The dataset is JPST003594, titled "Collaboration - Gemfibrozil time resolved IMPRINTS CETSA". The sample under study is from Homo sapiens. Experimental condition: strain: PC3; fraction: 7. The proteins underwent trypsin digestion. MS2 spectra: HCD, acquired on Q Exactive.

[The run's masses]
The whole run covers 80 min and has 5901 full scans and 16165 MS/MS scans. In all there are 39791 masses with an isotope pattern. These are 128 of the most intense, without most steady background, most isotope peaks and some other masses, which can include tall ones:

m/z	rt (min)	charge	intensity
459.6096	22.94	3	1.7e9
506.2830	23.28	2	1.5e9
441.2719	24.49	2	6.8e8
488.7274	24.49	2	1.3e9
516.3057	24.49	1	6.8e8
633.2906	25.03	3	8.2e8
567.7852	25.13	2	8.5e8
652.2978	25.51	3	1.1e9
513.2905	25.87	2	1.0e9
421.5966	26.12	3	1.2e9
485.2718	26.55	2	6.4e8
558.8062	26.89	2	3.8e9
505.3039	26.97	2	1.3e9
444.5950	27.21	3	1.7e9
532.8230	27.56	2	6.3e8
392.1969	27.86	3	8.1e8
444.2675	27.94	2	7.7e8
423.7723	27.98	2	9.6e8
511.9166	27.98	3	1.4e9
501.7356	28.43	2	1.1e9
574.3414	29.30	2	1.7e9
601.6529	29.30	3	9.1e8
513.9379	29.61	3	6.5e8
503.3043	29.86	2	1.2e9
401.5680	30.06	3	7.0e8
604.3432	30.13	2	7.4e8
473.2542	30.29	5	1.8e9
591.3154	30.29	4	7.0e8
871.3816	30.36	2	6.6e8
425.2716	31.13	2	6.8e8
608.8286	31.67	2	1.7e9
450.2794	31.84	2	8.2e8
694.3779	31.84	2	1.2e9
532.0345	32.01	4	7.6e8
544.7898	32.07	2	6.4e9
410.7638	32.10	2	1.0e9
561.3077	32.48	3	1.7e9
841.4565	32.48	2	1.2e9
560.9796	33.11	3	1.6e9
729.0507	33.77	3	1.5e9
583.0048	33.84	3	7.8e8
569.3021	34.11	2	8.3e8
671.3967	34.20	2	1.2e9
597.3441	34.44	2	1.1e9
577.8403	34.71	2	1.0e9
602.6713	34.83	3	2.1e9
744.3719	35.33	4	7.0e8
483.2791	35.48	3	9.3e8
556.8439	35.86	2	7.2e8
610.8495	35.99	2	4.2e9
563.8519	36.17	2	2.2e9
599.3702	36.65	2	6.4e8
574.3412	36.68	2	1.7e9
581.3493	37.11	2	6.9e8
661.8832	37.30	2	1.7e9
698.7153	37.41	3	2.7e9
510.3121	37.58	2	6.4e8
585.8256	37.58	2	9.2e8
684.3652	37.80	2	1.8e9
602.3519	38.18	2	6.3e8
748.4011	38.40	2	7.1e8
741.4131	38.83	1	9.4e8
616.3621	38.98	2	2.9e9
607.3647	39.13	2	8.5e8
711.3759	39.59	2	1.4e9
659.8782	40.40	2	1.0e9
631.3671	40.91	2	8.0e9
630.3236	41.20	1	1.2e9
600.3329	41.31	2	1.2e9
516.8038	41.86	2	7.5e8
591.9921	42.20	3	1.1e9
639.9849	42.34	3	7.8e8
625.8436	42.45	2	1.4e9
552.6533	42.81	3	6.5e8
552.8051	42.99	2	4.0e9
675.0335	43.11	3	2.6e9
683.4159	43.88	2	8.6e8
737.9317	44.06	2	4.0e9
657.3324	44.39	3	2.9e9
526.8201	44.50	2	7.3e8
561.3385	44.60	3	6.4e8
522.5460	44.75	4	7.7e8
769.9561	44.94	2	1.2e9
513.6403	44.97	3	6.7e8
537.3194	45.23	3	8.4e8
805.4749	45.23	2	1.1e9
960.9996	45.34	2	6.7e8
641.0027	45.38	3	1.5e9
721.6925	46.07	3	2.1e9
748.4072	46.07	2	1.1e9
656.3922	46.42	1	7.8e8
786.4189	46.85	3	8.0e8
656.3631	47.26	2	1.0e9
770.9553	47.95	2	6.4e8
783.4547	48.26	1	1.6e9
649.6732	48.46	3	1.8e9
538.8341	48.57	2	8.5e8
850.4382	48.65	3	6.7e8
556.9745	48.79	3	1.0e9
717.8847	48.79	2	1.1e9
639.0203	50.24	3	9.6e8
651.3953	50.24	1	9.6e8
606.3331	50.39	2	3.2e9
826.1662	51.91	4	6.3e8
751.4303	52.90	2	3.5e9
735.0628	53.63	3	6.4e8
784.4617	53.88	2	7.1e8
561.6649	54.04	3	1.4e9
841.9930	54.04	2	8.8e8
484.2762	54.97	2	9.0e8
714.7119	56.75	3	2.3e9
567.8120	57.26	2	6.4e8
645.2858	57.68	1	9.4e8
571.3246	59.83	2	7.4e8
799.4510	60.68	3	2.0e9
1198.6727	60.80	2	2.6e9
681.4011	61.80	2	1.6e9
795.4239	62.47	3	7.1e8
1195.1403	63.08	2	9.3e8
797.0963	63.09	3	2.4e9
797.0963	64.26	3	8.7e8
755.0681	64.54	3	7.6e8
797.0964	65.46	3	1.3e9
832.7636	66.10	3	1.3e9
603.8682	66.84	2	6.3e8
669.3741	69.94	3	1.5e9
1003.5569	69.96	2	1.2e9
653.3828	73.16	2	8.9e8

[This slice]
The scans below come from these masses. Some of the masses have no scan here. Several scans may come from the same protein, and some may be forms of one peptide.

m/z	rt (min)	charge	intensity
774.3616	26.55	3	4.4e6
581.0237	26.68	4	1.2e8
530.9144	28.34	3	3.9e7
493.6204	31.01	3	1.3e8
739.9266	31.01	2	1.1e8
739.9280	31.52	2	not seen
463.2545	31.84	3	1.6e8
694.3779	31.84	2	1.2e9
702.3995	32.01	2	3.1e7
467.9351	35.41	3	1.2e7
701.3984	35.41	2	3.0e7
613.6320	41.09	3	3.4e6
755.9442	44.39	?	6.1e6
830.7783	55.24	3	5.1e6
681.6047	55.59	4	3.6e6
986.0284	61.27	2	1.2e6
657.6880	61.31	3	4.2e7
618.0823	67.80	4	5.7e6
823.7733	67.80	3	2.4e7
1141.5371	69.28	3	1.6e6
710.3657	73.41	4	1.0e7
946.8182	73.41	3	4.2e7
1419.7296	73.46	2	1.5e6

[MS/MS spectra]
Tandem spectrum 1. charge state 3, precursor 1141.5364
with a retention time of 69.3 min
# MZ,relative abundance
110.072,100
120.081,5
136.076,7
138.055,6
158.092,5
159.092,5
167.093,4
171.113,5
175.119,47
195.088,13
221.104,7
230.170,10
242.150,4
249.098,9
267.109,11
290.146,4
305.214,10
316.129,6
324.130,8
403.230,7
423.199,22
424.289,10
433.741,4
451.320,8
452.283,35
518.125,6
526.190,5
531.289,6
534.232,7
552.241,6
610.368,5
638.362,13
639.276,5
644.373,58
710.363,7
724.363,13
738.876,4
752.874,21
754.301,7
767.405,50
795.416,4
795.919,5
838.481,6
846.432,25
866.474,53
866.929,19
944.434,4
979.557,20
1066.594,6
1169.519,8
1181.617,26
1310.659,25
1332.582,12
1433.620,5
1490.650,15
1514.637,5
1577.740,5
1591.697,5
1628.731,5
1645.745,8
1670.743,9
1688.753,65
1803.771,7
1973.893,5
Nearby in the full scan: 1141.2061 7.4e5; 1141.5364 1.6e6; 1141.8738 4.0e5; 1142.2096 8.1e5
Call: unidentified

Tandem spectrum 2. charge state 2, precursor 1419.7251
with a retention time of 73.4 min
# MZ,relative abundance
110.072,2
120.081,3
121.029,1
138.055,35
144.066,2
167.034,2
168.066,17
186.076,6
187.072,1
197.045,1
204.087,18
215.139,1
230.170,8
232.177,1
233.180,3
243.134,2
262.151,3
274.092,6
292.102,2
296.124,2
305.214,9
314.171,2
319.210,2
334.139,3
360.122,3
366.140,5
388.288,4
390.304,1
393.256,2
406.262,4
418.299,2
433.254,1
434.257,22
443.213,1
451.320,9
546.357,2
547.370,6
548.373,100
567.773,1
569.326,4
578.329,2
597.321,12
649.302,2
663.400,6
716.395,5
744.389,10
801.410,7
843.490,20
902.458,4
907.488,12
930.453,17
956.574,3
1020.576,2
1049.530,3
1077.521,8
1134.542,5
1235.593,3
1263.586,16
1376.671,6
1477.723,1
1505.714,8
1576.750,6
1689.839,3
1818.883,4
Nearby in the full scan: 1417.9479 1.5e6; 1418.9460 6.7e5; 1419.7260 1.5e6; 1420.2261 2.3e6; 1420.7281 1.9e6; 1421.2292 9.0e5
Call: [TMTpro]-EYFGEFGEIEAIELPM[Oxidation]DPK[TMTpro]
Estimated confidence: secure, 99%
Competing matches: none in contention
Fragment ions: imm. F 120.081, internal-GE 187.072, internal-EI-CO 215.139, internal-EI 243.134, intact tag 305.214, internal-IEA 314.171, internal-FGE 334.139, internal-PM[Oxidation]D 360.122, a1+ 406.262, b1+ 434.257, internal-EIEA 443.213, y1+ 451.320, y2+ 548.373, a2+ 569.326, b2+ 597.321, y3+ 663.400, a3+ 716.395, b3+ 744.389, b4+ 801.410, y5-CH4SO+ 843.490, a5+ 902.458, y5+ 907.488, b5+ 930.453, y6-CH4SO+ 956.574, y6+ 1020.576, a6+ 1049.530, b6+ 1077.521, b7+ 1134.542, a8+ 1235.593, b8+ 1263.586, b9+ 1376.671, a10+ 1477.723, b10+ 1505.714, b11+ 1576.750, b12+ 1689.839, b13+ 1818.883

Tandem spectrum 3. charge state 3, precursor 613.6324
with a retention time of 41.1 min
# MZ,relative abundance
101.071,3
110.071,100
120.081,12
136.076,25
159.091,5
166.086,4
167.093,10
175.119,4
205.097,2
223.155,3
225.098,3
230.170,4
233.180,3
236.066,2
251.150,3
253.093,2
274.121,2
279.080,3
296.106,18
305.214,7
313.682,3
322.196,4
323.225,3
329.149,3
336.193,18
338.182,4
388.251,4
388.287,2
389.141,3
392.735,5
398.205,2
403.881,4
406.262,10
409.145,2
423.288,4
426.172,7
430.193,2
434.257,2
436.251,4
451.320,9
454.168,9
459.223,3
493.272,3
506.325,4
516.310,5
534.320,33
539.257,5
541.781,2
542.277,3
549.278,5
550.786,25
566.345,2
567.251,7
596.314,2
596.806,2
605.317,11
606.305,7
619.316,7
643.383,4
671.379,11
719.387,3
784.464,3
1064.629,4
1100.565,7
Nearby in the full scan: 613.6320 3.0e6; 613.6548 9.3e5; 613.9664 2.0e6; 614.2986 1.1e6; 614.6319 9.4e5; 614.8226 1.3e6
Call: [TMTpro]-TQHLSNDHIC[Carbamidomethyl]YF
Estimated confidence: secure, 99%
Competing matches: none in contention
Fragment ions: imm. Q 101.071, imm. H 110.071, imm. F 120.081, imm. Y 136.076, y1+ 166.086, internal-HL-CO 223.155, internal-DH-CO 225.098, internal-HL 251.150, internal-DH 253.093, internal-IC[Carbamidomethyl] 274.121, intact tag 305.214, y2+ 329.149, b3++ 336.193, internal-HLS 338.182, b4++ 392.735, b1+ 406.262, internal-LSND 430.193, b5++ 436.251, internal-SNDH 454.168, b6++ 493.272, a2+ 506.325, b2-H2O+ 516.310, b2+ 534.320, b7-H2O++ 541.781, b7-NH3++ 542.277, b7++ 550.786, b8++ 619.316, a3+ 643.383, b3+ 671.379, b4+ 784.464, b7+ 1100.565

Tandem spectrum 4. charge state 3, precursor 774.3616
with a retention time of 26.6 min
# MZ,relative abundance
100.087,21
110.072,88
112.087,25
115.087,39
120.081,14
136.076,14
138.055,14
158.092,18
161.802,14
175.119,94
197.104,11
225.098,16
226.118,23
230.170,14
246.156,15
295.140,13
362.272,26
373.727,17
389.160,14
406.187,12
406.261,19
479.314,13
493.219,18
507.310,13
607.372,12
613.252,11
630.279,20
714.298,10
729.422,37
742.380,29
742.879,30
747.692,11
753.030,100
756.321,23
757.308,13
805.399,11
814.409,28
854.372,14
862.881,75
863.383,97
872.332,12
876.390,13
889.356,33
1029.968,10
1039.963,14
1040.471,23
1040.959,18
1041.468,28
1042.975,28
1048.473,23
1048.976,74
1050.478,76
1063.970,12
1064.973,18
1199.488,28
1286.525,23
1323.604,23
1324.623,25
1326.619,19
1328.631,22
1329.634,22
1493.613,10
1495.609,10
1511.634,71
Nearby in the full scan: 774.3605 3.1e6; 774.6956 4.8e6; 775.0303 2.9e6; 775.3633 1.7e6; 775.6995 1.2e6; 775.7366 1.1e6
Call: [TMTpro]-TTM[Oxidation]RPQSFYDGSHSC[Carbamidomethyl]AR
Estimated confidence: secure, 99%
Competing matches: none in contention
Fragment ions: imm. H 110.072, imm. R-NH3 112.087, imm. F 120.081, imm. Y 136.076, y1-NH3+ 158.092, y1+ 175.119, y2+ 246.156, y3-NH3+ 389.160, y3+ 406.187, b1+ 406.261, a2+ 479.314, y4+ 493.219, b2+ 507.310, y5-NH3+ 613.252, y5+ 630.279, parent-CH4SO+++ 753.030, y13++ 756.321, y7-NH3+ 757.308, y8-NH3+ 872.332, y8+ 889.356, b16-H2O++ 1064.973, y10+ 1199.488, y11+ 1286.525, y13-H2O+ 1493.613, y13+ 1511.634

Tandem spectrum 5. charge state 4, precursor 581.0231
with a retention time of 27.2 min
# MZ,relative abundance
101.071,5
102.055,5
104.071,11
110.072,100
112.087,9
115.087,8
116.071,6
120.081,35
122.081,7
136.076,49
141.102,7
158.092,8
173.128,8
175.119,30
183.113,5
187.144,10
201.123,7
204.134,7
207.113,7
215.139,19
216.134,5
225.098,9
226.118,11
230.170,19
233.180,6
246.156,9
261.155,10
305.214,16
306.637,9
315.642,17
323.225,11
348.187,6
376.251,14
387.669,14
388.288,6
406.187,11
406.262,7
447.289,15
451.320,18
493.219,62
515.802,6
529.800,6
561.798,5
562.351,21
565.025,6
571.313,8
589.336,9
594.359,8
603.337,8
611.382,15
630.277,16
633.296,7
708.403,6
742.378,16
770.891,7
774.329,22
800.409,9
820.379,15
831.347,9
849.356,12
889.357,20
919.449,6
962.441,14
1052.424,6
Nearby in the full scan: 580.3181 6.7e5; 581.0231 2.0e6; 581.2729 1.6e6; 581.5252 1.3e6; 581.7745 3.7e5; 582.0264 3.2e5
Same neutral mass as scan 4, at another charge. The peaks in common include scan 4's b1+, y1+, y2+, y3+, y4+, y5+ and y8+.
Call: [TMTpro]-TTM[Oxidation]RPQSFYDGSHSC[Carbamidomethyl]AR
Estimated confidence: secure, 99%
Competing matches: none in contention
Fragment ions: imm. Q 101.071, imm. H 110.072, imm. R-NH3 112.087, imm. F 120.081, imm. Y 136.076, y1-NH3+ 158.092, y1+ 175.119, internal-SH 225.098, internal-PQ 226.118, y2+ 246.156, intact tag 305.214, y5-H2O++ 306.637, y5++ 315.642, y7++ 387.669, y3+ 406.187, b1+ 406.262, y4+ 493.219, b7++ 561.798, parent-CH4SO++++ 565.025, y5+ 630.277, y7+ 774.329, y8+ 889.357, y9+ 1052.424

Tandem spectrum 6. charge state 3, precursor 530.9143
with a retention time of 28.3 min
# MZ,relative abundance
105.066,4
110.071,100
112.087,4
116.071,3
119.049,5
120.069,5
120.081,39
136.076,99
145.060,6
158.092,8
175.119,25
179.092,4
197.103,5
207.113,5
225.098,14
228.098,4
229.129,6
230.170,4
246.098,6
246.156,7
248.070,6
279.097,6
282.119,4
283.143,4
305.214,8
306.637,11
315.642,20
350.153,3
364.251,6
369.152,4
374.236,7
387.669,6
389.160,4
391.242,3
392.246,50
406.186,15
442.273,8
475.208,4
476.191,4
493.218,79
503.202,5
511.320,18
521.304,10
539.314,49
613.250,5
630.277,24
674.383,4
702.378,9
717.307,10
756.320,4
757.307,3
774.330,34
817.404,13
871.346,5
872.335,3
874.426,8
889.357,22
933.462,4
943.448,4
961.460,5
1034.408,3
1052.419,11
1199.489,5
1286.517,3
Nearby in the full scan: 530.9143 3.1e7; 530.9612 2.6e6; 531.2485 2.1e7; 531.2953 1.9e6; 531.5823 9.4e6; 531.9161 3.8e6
Compared with scan 4, the neutral mass is about 730.34 Da lighter. Shared peaks include scan 4's y1+, y2+, y3+, y4+, y5+, y8+ and y10+.
Call: [TMTpro]-SFYDGSHSC[Carbamidomethyl]AR
Estimated confidence: secure, 99%
Competing matches: none in contention
Fragment ions: imm. H 110.071, imm. R-NH3 112.087, imm. F 120.081, imm. Y 136.076, internal-GS 145.060, y1-NH3+ 158.092, y1+ 175.119, internal-SH-CO 197.103, internal-SH 225.098, y2-NH3+ 229.129, y2+ 246.156, internal-SC[Carbamidomethyl] 248.070, internal-YD 279.097, internal-GSH 282.119, intact tag 305.214, y5-H2O++ 306.637, y5++ 315.642, y6-H2O++ 350.153, a1+ 364.251, internal-GSHS 369.152, y7++ 387.669, y3-NH3+ 389.160, b1+ 392.246, y3+ 406.186, y4-H2O+ 475.208, y4-NH3+ 476.191, y4+ 493.218, a2+ 511.320, b2-H2O+ 521.304, b2+ 539.314, y5-NH3+ 613.250, y5+ 630.277, a3+ 674.383, b3+ 702.378, y6+ 717.307, y7-H2O+ 756.320, y7-NH3+ 757.307, y7+ 774.330, b4+ 817.404, y8-H2O+ 871.346, y8-NH3+ 872.335, b5+ 874.426, y8+ 889.357, a6+ 933.462, b6-H2O+ 943.448, b6+ 961.460, y9-H2O+ 1034.408, y9+ 1052.419, y10+ 1199.489

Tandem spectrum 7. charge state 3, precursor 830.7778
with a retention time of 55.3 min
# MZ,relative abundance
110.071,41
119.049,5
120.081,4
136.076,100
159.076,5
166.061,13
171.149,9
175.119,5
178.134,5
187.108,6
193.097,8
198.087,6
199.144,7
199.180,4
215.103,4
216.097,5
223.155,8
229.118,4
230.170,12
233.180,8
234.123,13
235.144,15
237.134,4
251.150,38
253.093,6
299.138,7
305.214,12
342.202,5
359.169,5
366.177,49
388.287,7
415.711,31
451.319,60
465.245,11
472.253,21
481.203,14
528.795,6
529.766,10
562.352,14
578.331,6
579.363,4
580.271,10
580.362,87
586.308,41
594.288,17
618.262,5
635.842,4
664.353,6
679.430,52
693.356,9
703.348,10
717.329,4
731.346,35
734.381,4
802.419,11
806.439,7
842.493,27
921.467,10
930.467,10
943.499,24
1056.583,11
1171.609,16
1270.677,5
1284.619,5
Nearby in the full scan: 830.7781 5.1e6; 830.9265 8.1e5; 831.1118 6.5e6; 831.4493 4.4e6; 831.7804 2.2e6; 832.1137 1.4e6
Call: LHDVEHVLIDVGTGYYVEK[TMTpro]
Estimated confidence: secure, 99%
Competing matches: none in contention
Fragment ions: imm. H 110.071, imm. Y 136.076, internal-GT 159.076, internal-DV-CO 187.108, internal-GTG-H2O 198.087, internal-DV 215.103, internal-GTG 216.097, a2+ 223.155, internal-VE 229.118, internal-HV 237.134, b2+ 251.150, internal-HD 253.093, intact tag 305.214, internal-LID 342.202, b3+ 366.177, b7++ 415.711, y1+ 451.319, b4+ 465.245, b8++ 472.253, internal-HDVE 481.203, b9++ 528.795, y2-H2O+ 562.352, y2+ 580.362, b10++ 586.308, b5+ 594.288, b11++ 635.842, b12++ 664.353, y3+ 679.430, a6+ 703.348, b6+ 731.346, b14-H2O++ 734.381, y4+ 842.493, b8+ 943.499, b9+ 1056.583, b10+ 1171.609, b11+ 1270.677

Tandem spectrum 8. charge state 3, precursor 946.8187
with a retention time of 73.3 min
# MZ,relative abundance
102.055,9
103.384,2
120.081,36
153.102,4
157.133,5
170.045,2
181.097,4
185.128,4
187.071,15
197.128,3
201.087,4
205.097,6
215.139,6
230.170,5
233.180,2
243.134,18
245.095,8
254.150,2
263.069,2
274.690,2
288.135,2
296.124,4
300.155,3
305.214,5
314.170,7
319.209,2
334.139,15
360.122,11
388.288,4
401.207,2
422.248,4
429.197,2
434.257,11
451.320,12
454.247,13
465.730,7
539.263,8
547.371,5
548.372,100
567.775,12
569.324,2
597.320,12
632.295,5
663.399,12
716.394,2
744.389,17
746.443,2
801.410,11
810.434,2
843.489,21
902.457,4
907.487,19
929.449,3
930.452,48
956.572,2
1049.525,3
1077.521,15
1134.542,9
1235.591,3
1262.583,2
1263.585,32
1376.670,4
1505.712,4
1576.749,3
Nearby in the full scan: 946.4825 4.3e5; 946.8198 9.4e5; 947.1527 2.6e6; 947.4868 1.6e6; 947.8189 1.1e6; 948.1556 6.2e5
Same neutral mass as scan 2, at another charge and at about the same time. Shared peaks include that scan's b8+, b9+, b10+, b11+, y1+, y2+, y3+ and y5+.
Call: [TMTpro]-EYFGEFGEIEAIELPM[Oxidation]DPK[TMTpro]
Estimated confidence: secure, 99%
Competing matches: none in contention
Fragment ions: imm. E 102.055, imm. F 120.081, internal-AI-CO 157.133, internal-AI 185.128, internal-GE 187.071, internal-EA 201.087, internal-FG 205.097, internal-EI-CO 215.139, internal-EI 243.134, internal-PM[Oxidation] 245.095, internal-M[Oxidation]D 263.069, y2++ 274.690, internal-GEI 300.155, intact tag 305.214, internal-IEA 314.170, internal-FGE 334.139, internal-PM[Oxidation]D 360.122, y5-CH4SO++ 422.248, internal-GEIE 429.197, b1+ 434.257, y1+ 451.320, y5++ 454.247, y2+ 548.372, a2+ 569.324, b2+ 597.320, y3+ 663.399, a3+ 716.394, b3+ 744.389, b4+ 801.410, y4+ 810.434, y5-CH4SO+ 843.489, a5+ 902.457, y5+ 907.487, b5+ 930.452, y6-CH4SO+ 956.572, a6+ 1049.525, b6+ 1077.521, b7+ 1134.542, a8+ 1235.591, b8+ 1263.585, b9+ 1376.670, b10+ 1505.712, b11+ 1576.749

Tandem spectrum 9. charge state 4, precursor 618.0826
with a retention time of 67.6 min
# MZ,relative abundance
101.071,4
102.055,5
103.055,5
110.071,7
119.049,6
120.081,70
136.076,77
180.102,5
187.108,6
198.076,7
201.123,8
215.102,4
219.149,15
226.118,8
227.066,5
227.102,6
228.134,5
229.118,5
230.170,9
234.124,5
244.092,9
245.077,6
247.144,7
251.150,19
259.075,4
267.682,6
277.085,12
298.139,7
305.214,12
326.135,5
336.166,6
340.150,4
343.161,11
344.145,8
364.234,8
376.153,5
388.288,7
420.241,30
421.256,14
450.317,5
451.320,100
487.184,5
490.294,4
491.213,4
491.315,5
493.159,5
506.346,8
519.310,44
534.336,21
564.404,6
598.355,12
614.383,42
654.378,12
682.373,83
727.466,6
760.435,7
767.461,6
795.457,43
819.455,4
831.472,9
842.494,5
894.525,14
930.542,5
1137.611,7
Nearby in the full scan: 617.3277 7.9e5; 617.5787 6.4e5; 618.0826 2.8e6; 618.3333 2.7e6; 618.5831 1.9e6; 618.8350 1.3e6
Call: [TMTpro]-DVYIVQDLM[Oxidation]ETDLYK[TMTpro]
Estimated confidence: secure, 99%
Competing matches: none in contention
Fragment ions: imm. Q 101.071, imm. E 102.055, imm. Y 136.076, internal-DL-CO 201.123, internal-VQ 228.134, internal-DL 229.118, internal-QD 244.092, internal-M[Oxidation]E-H2O 259.075, internal-M[Oxidation]E 277.085, intact tag 305.214, internal-VQD 343.161, y3++ 364.234, internal-DLM[Oxidation] 376.153, b1+ 420.241, y1+ 451.320, internal-LM[Oxidation]ET 491.213, a2+ 491.315, internal-M[Oxidation]ETD 493.159, b2+ 519.310, y2+ 614.383, a3+ 654.378, b3+ 682.373, y3+ 727.466, a4+ 767.461, b4+ 795.457, y4+ 842.494, b5+ 894.525, b7+ 1137.611

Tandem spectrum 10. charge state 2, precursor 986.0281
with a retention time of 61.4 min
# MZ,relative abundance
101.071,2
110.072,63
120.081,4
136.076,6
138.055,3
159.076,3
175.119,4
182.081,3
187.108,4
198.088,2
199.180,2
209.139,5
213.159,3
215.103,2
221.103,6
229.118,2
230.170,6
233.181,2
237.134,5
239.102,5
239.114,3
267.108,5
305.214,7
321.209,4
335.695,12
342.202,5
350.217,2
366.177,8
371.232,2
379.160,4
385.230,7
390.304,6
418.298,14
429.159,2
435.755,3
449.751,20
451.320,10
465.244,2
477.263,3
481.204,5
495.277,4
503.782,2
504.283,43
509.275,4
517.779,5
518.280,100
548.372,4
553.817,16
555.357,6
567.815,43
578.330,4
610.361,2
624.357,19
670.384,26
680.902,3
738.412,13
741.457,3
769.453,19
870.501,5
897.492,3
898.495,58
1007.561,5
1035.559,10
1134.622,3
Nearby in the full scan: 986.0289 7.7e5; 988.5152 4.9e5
Call: [TMTpro]-LHDVEHVLIDVGTGY
Estimated confidence: secure, 99%
Competing matches: none in contention
Fragment ions: imm. H 110.072, imm. Y 136.076, internal-GT 159.076, y1+ 182.081, internal-DV-CO 187.108, internal-HV-CO 209.139, internal-VL 213.159, internal-DV 215.103, internal-VE 229.118, internal-HV 237.134, y2+ 239.102, internal-EH-CO 239.114, internal-EH 267.108, intact tag 305.214, internal-LID 342.202, internal-HVL 350.217, internal-VEH 366.177, y4-H2O+ 379.160, a1+ 390.304, b1+ 418.298, internal-VEHV 465.244, internal-HDVE 481.204, b2+ 555.357, b7++ 567.815, b8++ 624.357, b3+ 670.384, b9++ 680.902, b10++ 738.412, a4+ 741.457, b4+ 769.453, a5+ 870.501, b5+ 898.495, a6+ 1007.561, b6+ 1035.559, b7+ 1134.622

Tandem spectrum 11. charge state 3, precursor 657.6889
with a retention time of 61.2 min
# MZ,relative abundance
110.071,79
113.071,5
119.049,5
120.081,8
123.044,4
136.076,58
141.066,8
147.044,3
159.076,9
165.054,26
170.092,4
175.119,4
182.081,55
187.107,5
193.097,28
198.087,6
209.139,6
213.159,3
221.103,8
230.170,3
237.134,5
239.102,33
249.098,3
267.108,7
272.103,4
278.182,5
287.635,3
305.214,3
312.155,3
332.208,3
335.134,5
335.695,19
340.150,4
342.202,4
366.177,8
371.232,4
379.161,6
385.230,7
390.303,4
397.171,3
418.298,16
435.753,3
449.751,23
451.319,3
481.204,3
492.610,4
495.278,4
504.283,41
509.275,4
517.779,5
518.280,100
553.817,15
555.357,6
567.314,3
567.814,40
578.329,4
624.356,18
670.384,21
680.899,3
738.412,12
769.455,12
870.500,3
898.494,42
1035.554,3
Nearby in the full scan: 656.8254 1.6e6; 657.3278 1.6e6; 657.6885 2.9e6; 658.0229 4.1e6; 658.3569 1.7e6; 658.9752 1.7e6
The same neutral mass as scan 10, in a different charge state and at about the same time. The peaks in common include that scan's b5+, b6+, b7++, b8++, b9++, b10++, y1+ and y2+.
Call: [TMTpro]-LHDVEHVLIDVGTGY
Estimated confidence: secure, 99%
Competing matches: none in contention
Fragment ions: imm. H 110.071, imm. Y 136.076, internal-GT-H2O 141.066, internal-GT 159.076, y1+ 182.081, internal-HV-CO 209.139, internal-VL 213.159, internal-HV 237.134, y2+ 239.102, internal-EH-H2O 249.098, internal-EH 267.108, b2++ 278.182, intact tag 305.214, b3++ 335.695, y3+ 340.150, internal-LID 342.202, internal-VEH 366.177, y4-H2O+ 379.161, b4++ 385.230, a1+ 390.303, y4+ 397.171, b1+ 418.298, b5++ 449.751, internal-HDVE 481.204, b6-H2O++ 509.275, b6++ 518.280, b2+ 555.357, b7++ 567.814, b8++ 624.356, b3+ 670.384, b9++ 680.899, b10++ 738.412, b4+ 769.455, a5+ 870.500, b5+ 898.494, b6+ 1035.554

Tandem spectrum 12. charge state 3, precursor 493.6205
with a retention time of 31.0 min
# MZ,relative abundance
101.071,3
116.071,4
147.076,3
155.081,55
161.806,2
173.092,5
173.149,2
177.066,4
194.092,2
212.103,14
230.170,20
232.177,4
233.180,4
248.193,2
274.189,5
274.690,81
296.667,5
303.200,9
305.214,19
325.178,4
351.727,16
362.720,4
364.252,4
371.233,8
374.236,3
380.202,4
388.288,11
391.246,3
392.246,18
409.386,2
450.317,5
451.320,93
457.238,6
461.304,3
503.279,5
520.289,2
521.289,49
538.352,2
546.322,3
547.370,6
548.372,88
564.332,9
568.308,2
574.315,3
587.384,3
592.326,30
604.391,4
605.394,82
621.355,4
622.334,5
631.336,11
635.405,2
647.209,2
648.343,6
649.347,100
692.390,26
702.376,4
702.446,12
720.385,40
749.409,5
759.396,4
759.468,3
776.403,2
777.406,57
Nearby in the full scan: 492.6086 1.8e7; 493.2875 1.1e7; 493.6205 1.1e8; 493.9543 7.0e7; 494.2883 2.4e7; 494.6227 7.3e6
Call: [TMTpro]-SEAGAGPGPK[TMTpro]
Estimated confidence: secure, 99%
Competing matches: none in contention
Fragment ions: internal-GP 155.081, internal-GPG 212.103, y2++ 274.690, y3++ 303.200, intact tag 305.214, y4++ 351.727, a1+ 364.252, b1+ 392.246, y1+ 451.320, b2-H2O+ 503.279, b2+ 521.289, y2+ 548.372, a3+ 564.332, b3-H2O+ 574.315, y3-H2O+ 587.384, b3+ 592.326, y3+ 605.394, a4+ 621.355, b4-H2O+ 631.336, b4+ 649.347, a5+ 692.390, b5-H2O+ 702.376, y4+ 702.446, b5+ 720.385, a6+ 749.409, b6-H2O+ 759.396, y5+ 759.468, b6+ 777.406

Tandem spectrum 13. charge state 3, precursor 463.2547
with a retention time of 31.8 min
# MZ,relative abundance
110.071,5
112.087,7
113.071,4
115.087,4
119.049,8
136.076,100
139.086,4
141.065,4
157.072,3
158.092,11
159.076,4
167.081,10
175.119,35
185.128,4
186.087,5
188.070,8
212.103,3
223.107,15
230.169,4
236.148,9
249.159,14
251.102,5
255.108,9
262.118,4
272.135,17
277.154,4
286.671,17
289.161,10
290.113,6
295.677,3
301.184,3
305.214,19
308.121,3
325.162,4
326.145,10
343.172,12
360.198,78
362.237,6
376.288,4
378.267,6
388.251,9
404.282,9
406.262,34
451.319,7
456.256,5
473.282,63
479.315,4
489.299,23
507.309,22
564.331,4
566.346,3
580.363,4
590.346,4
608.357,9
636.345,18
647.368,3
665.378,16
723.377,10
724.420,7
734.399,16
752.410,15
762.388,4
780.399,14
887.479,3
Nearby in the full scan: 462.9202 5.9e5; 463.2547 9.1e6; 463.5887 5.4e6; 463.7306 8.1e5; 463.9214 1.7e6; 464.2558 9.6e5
Call: [TMTpro]-TTTGSYIANR
Estimated confidence: secure, 99%
Competing matches: none in contention
Fragment ions: imm. R-NH3 112.087, imm. Y 136.076, internal-TG-H2O 141.065, y1-NH3+ 158.092, internal-TG 159.076, y1+ 175.119, internal-IA 185.128, internal-AN 186.087, internal-SY-CO 223.107, internal-YI-CO 249.159, internal-SY 251.102, y2-NH3+ 272.135, internal-YI 277.154, y2+ 289.161, internal-GSY-H2O 290.113, intact tag 305.214, internal-GSY 308.121, y3-NH3+ 343.172, y3+ 360.198, a1+ 378.267, b1+ 406.262, y4-NH3+ 456.256, y4+ 473.282, a2+ 479.315, b2-H2O+ 489.299, b2+ 507.309, a3+ 580.363, b3-H2O+ 590.346, b3+ 608.357, y5+ 636.345, b4-H2O+ 647.368, b4+ 665.378, y6+ 723.377, a5+ 724.420, b5-H2O+ 734.399, b5+ 752.410, y7-H2O+ 762.388, y7+ 780.399

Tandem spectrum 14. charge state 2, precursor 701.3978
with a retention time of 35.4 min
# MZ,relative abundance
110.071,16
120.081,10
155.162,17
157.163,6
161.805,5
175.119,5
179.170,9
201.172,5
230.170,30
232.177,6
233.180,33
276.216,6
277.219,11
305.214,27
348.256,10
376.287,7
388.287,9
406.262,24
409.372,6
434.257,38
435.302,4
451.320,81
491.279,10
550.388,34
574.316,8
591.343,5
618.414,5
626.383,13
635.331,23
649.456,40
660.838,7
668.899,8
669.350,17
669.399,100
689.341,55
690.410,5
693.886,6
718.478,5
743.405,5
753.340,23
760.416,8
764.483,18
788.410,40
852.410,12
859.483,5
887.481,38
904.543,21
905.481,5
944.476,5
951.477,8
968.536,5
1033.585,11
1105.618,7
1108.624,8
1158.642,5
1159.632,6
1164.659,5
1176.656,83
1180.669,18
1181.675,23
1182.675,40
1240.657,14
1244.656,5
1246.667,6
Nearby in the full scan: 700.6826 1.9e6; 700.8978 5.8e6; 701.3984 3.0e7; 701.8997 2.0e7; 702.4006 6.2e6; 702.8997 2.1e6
Call: [TMTpro]-EGM[Oxidation]DVVK[TMTpro]
Estimated confidence: secure, 99%
Competing matches: none in contention
Fragment ions: intact tag 305.214, a1+ 406.262, b1+ 434.257, y1+ 451.320, b2+ 491.279, y2+ 550.388, b3-CH4SO+ 574.316, y3+ 649.456, parent-CH4SO++ 669.399, b4-CH4SO+ 689.341, b4+ 753.340, y4+ 764.483, b5-CH4SO+ 788.410, b5+ 852.410, b6-CH4SO+ 887.481, y6-CH4SO+ 904.543, b6+ 951.477, y6+ 968.536

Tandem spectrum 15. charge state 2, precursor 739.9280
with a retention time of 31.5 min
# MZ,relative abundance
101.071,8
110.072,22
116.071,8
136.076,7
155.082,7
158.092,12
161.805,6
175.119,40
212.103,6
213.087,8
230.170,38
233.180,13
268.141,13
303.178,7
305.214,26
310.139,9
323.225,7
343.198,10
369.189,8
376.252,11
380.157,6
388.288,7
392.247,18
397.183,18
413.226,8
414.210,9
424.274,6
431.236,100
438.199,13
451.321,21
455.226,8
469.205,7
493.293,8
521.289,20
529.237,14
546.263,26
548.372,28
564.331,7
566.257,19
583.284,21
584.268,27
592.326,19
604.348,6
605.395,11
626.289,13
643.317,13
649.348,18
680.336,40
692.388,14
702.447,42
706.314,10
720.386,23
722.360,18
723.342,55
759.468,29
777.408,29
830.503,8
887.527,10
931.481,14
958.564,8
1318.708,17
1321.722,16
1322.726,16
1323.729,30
Same neutral mass as scan 12, at another charge. The peaks in common include scan 12's b4+, b5+, b6+, y1+, y2+, y3+, y4+ and y5+.
Call: [TMTpro]-SEAGAGPGPK[TMTpro]
Estimated confidence: secure, 99%
Competing matches: none in contention
Fragment ions: internal-GPG 212.103, intact tag 305.214, b1+ 392.247, y1+ 451.321, a2+ 493.293, b2+ 521.289, y2+ 548.372, a3+ 564.331, b3+ 592.326, y3+ 605.395, b4+ 649.348, a5+ 692.388, y4+ 702.447, b5+ 720.386, y5+ 759.468, b6+ 777.408, y6+ 830.503, y7+ 887.527, b8+ 931.481, y8+ 958.564

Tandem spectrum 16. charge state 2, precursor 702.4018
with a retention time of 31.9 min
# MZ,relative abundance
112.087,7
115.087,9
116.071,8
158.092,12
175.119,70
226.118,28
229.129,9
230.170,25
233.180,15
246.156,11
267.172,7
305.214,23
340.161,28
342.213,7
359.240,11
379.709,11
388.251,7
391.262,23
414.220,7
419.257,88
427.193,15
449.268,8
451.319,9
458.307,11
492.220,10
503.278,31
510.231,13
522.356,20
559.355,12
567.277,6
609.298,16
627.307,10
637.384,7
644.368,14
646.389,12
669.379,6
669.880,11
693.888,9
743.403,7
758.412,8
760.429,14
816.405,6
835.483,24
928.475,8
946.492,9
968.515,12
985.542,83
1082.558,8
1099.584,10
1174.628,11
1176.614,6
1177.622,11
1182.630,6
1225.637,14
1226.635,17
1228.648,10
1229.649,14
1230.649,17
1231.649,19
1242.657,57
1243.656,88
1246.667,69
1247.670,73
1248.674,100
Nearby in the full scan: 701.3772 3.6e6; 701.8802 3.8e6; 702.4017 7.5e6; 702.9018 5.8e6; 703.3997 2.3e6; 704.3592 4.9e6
Call: [TMTpro]-NPQNSTVLAR
Estimated confidence: secure, 99%
Competing matches: none in contention
Fragment ions: imm. R-NH3 112.087, y1-NH3+ 158.092, y1+ 175.119, y2-NH3+ 229.129, y2+ 246.156, intact tag 305.214, internal-PQN 340.161, y3-NH3+ 342.213, y3+ 359.240, a1+ 391.262, b1+ 419.257, internal-PQNS 427.193, y4+ 458.307, y5+ 559.355, internal-PQNSTV 627.307, b3+ 644.368, y6+ 646.389, parent-NH3++ 693.888, y7-NH3+ 743.403, b4+ 758.412, y7+ 760.429, b6-H2O+ 928.475, b6+ 946.492, y9-NH3+ 968.515, y9+ 985.542

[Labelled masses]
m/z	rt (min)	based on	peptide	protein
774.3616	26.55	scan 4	[TMTpro]-TTM[Oxidation]RPQSFYDGSHSC[Carbamidomethyl]AR	MTAP
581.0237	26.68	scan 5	[TMTpro]-TTM[Oxidation]RPQSFYDGSHSC[Carbamidomethyl]AR	MTAP
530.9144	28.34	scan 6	[TMTpro]-SFYDGSHSC[Carbamidomethyl]AR	MTAP
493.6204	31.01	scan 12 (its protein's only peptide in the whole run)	[TMTpro]-SEAGAGPGPK[TMTpro]	IMUP (rests on one peptide)
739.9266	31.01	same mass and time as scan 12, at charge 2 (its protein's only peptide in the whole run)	[TMTpro]-SEAGAGPGPK[TMTpro]	IMUP (rests on one peptide)
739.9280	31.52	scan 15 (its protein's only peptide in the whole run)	[TMTpro]-SEAGAGPGPK[TMTpro]	IMUP (rests on one peptide)
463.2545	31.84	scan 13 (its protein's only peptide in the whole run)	[TMTpro]-TTTGSYIANR	PSMB6 (rests on one peptide)
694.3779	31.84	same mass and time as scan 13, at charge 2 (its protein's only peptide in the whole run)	[TMTpro]-TTTGSYIANR	PSMB6 (rests on one peptide)
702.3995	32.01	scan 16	[TMTpro]-NPQNSTVLAR	TCOF1
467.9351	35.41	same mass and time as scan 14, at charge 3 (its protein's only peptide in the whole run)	[TMTpro]-EGM[Oxidation]DVVK[TMTpro]	PPIF (rests on one peptide)
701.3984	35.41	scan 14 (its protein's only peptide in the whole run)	[TMTpro]-EGM[Oxidation]DVVK[TMTpro]	PPIF (rests on one peptide)
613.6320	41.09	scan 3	[TMTpro]-TQHLSNDHIC[Carbamidomethyl]YF	MAPK1
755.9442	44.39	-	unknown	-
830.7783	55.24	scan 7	LHDVEHVLIDVGTGYYVEK[TMTpro]	PFDN5
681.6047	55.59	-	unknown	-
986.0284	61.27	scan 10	[TMTpro]-LHDVEHVLIDVGTGY	PFDN5
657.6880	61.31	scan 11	[TMTpro]-LHDVEHVLIDVGTGY	PFDN5
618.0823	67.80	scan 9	[TMTpro]-DVYIVQDLM[Oxidation]ETDLYK[TMTpro]	MAPK1 (or a close relative)
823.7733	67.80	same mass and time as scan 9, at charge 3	[TMTpro]-DVYIVQDLM[Oxidation]ETDLYK[TMTpro]	MAPK1 (or a close relative)
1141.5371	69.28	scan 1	unknown	-
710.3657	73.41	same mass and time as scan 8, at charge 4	[TMTpro]-EYFGEFGEIEAIELPM[Oxidation]DPK[TMTpro]	HNRNPAB (or a close relative)
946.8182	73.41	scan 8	[TMTpro]-EYFGEFGEIEAIELPM[Oxidation]DPK[TMTpro]	HNRNPAB (or a close relative)
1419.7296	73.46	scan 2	[TMTpro]-EYFGEFGEIEAIELPM[Oxidation]DPK[TMTpro]	HNRNPAB (or a close relative)

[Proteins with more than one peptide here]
- Scans 3 and 9: 2 peptides of Mitogen-activated protein kinase 1 (MAPK1, P28482). These scans cover residues 100-114 and 118-129 of its 360 residues. 1 of the peptides could also come from a close relative.
- Scans 4, 5 and 6: 2 peptides of S-methyl-5'-thioadenosine phosphorylase (MTAP, Q13126). These scans cover residues 117-133 of its 283 residues.
- Scans 7, 10 and 11: 2 peptides of Prefoldin subunit 5 (PFDN5, Q99471). These scans cover residues 76-94 of its 154 residues.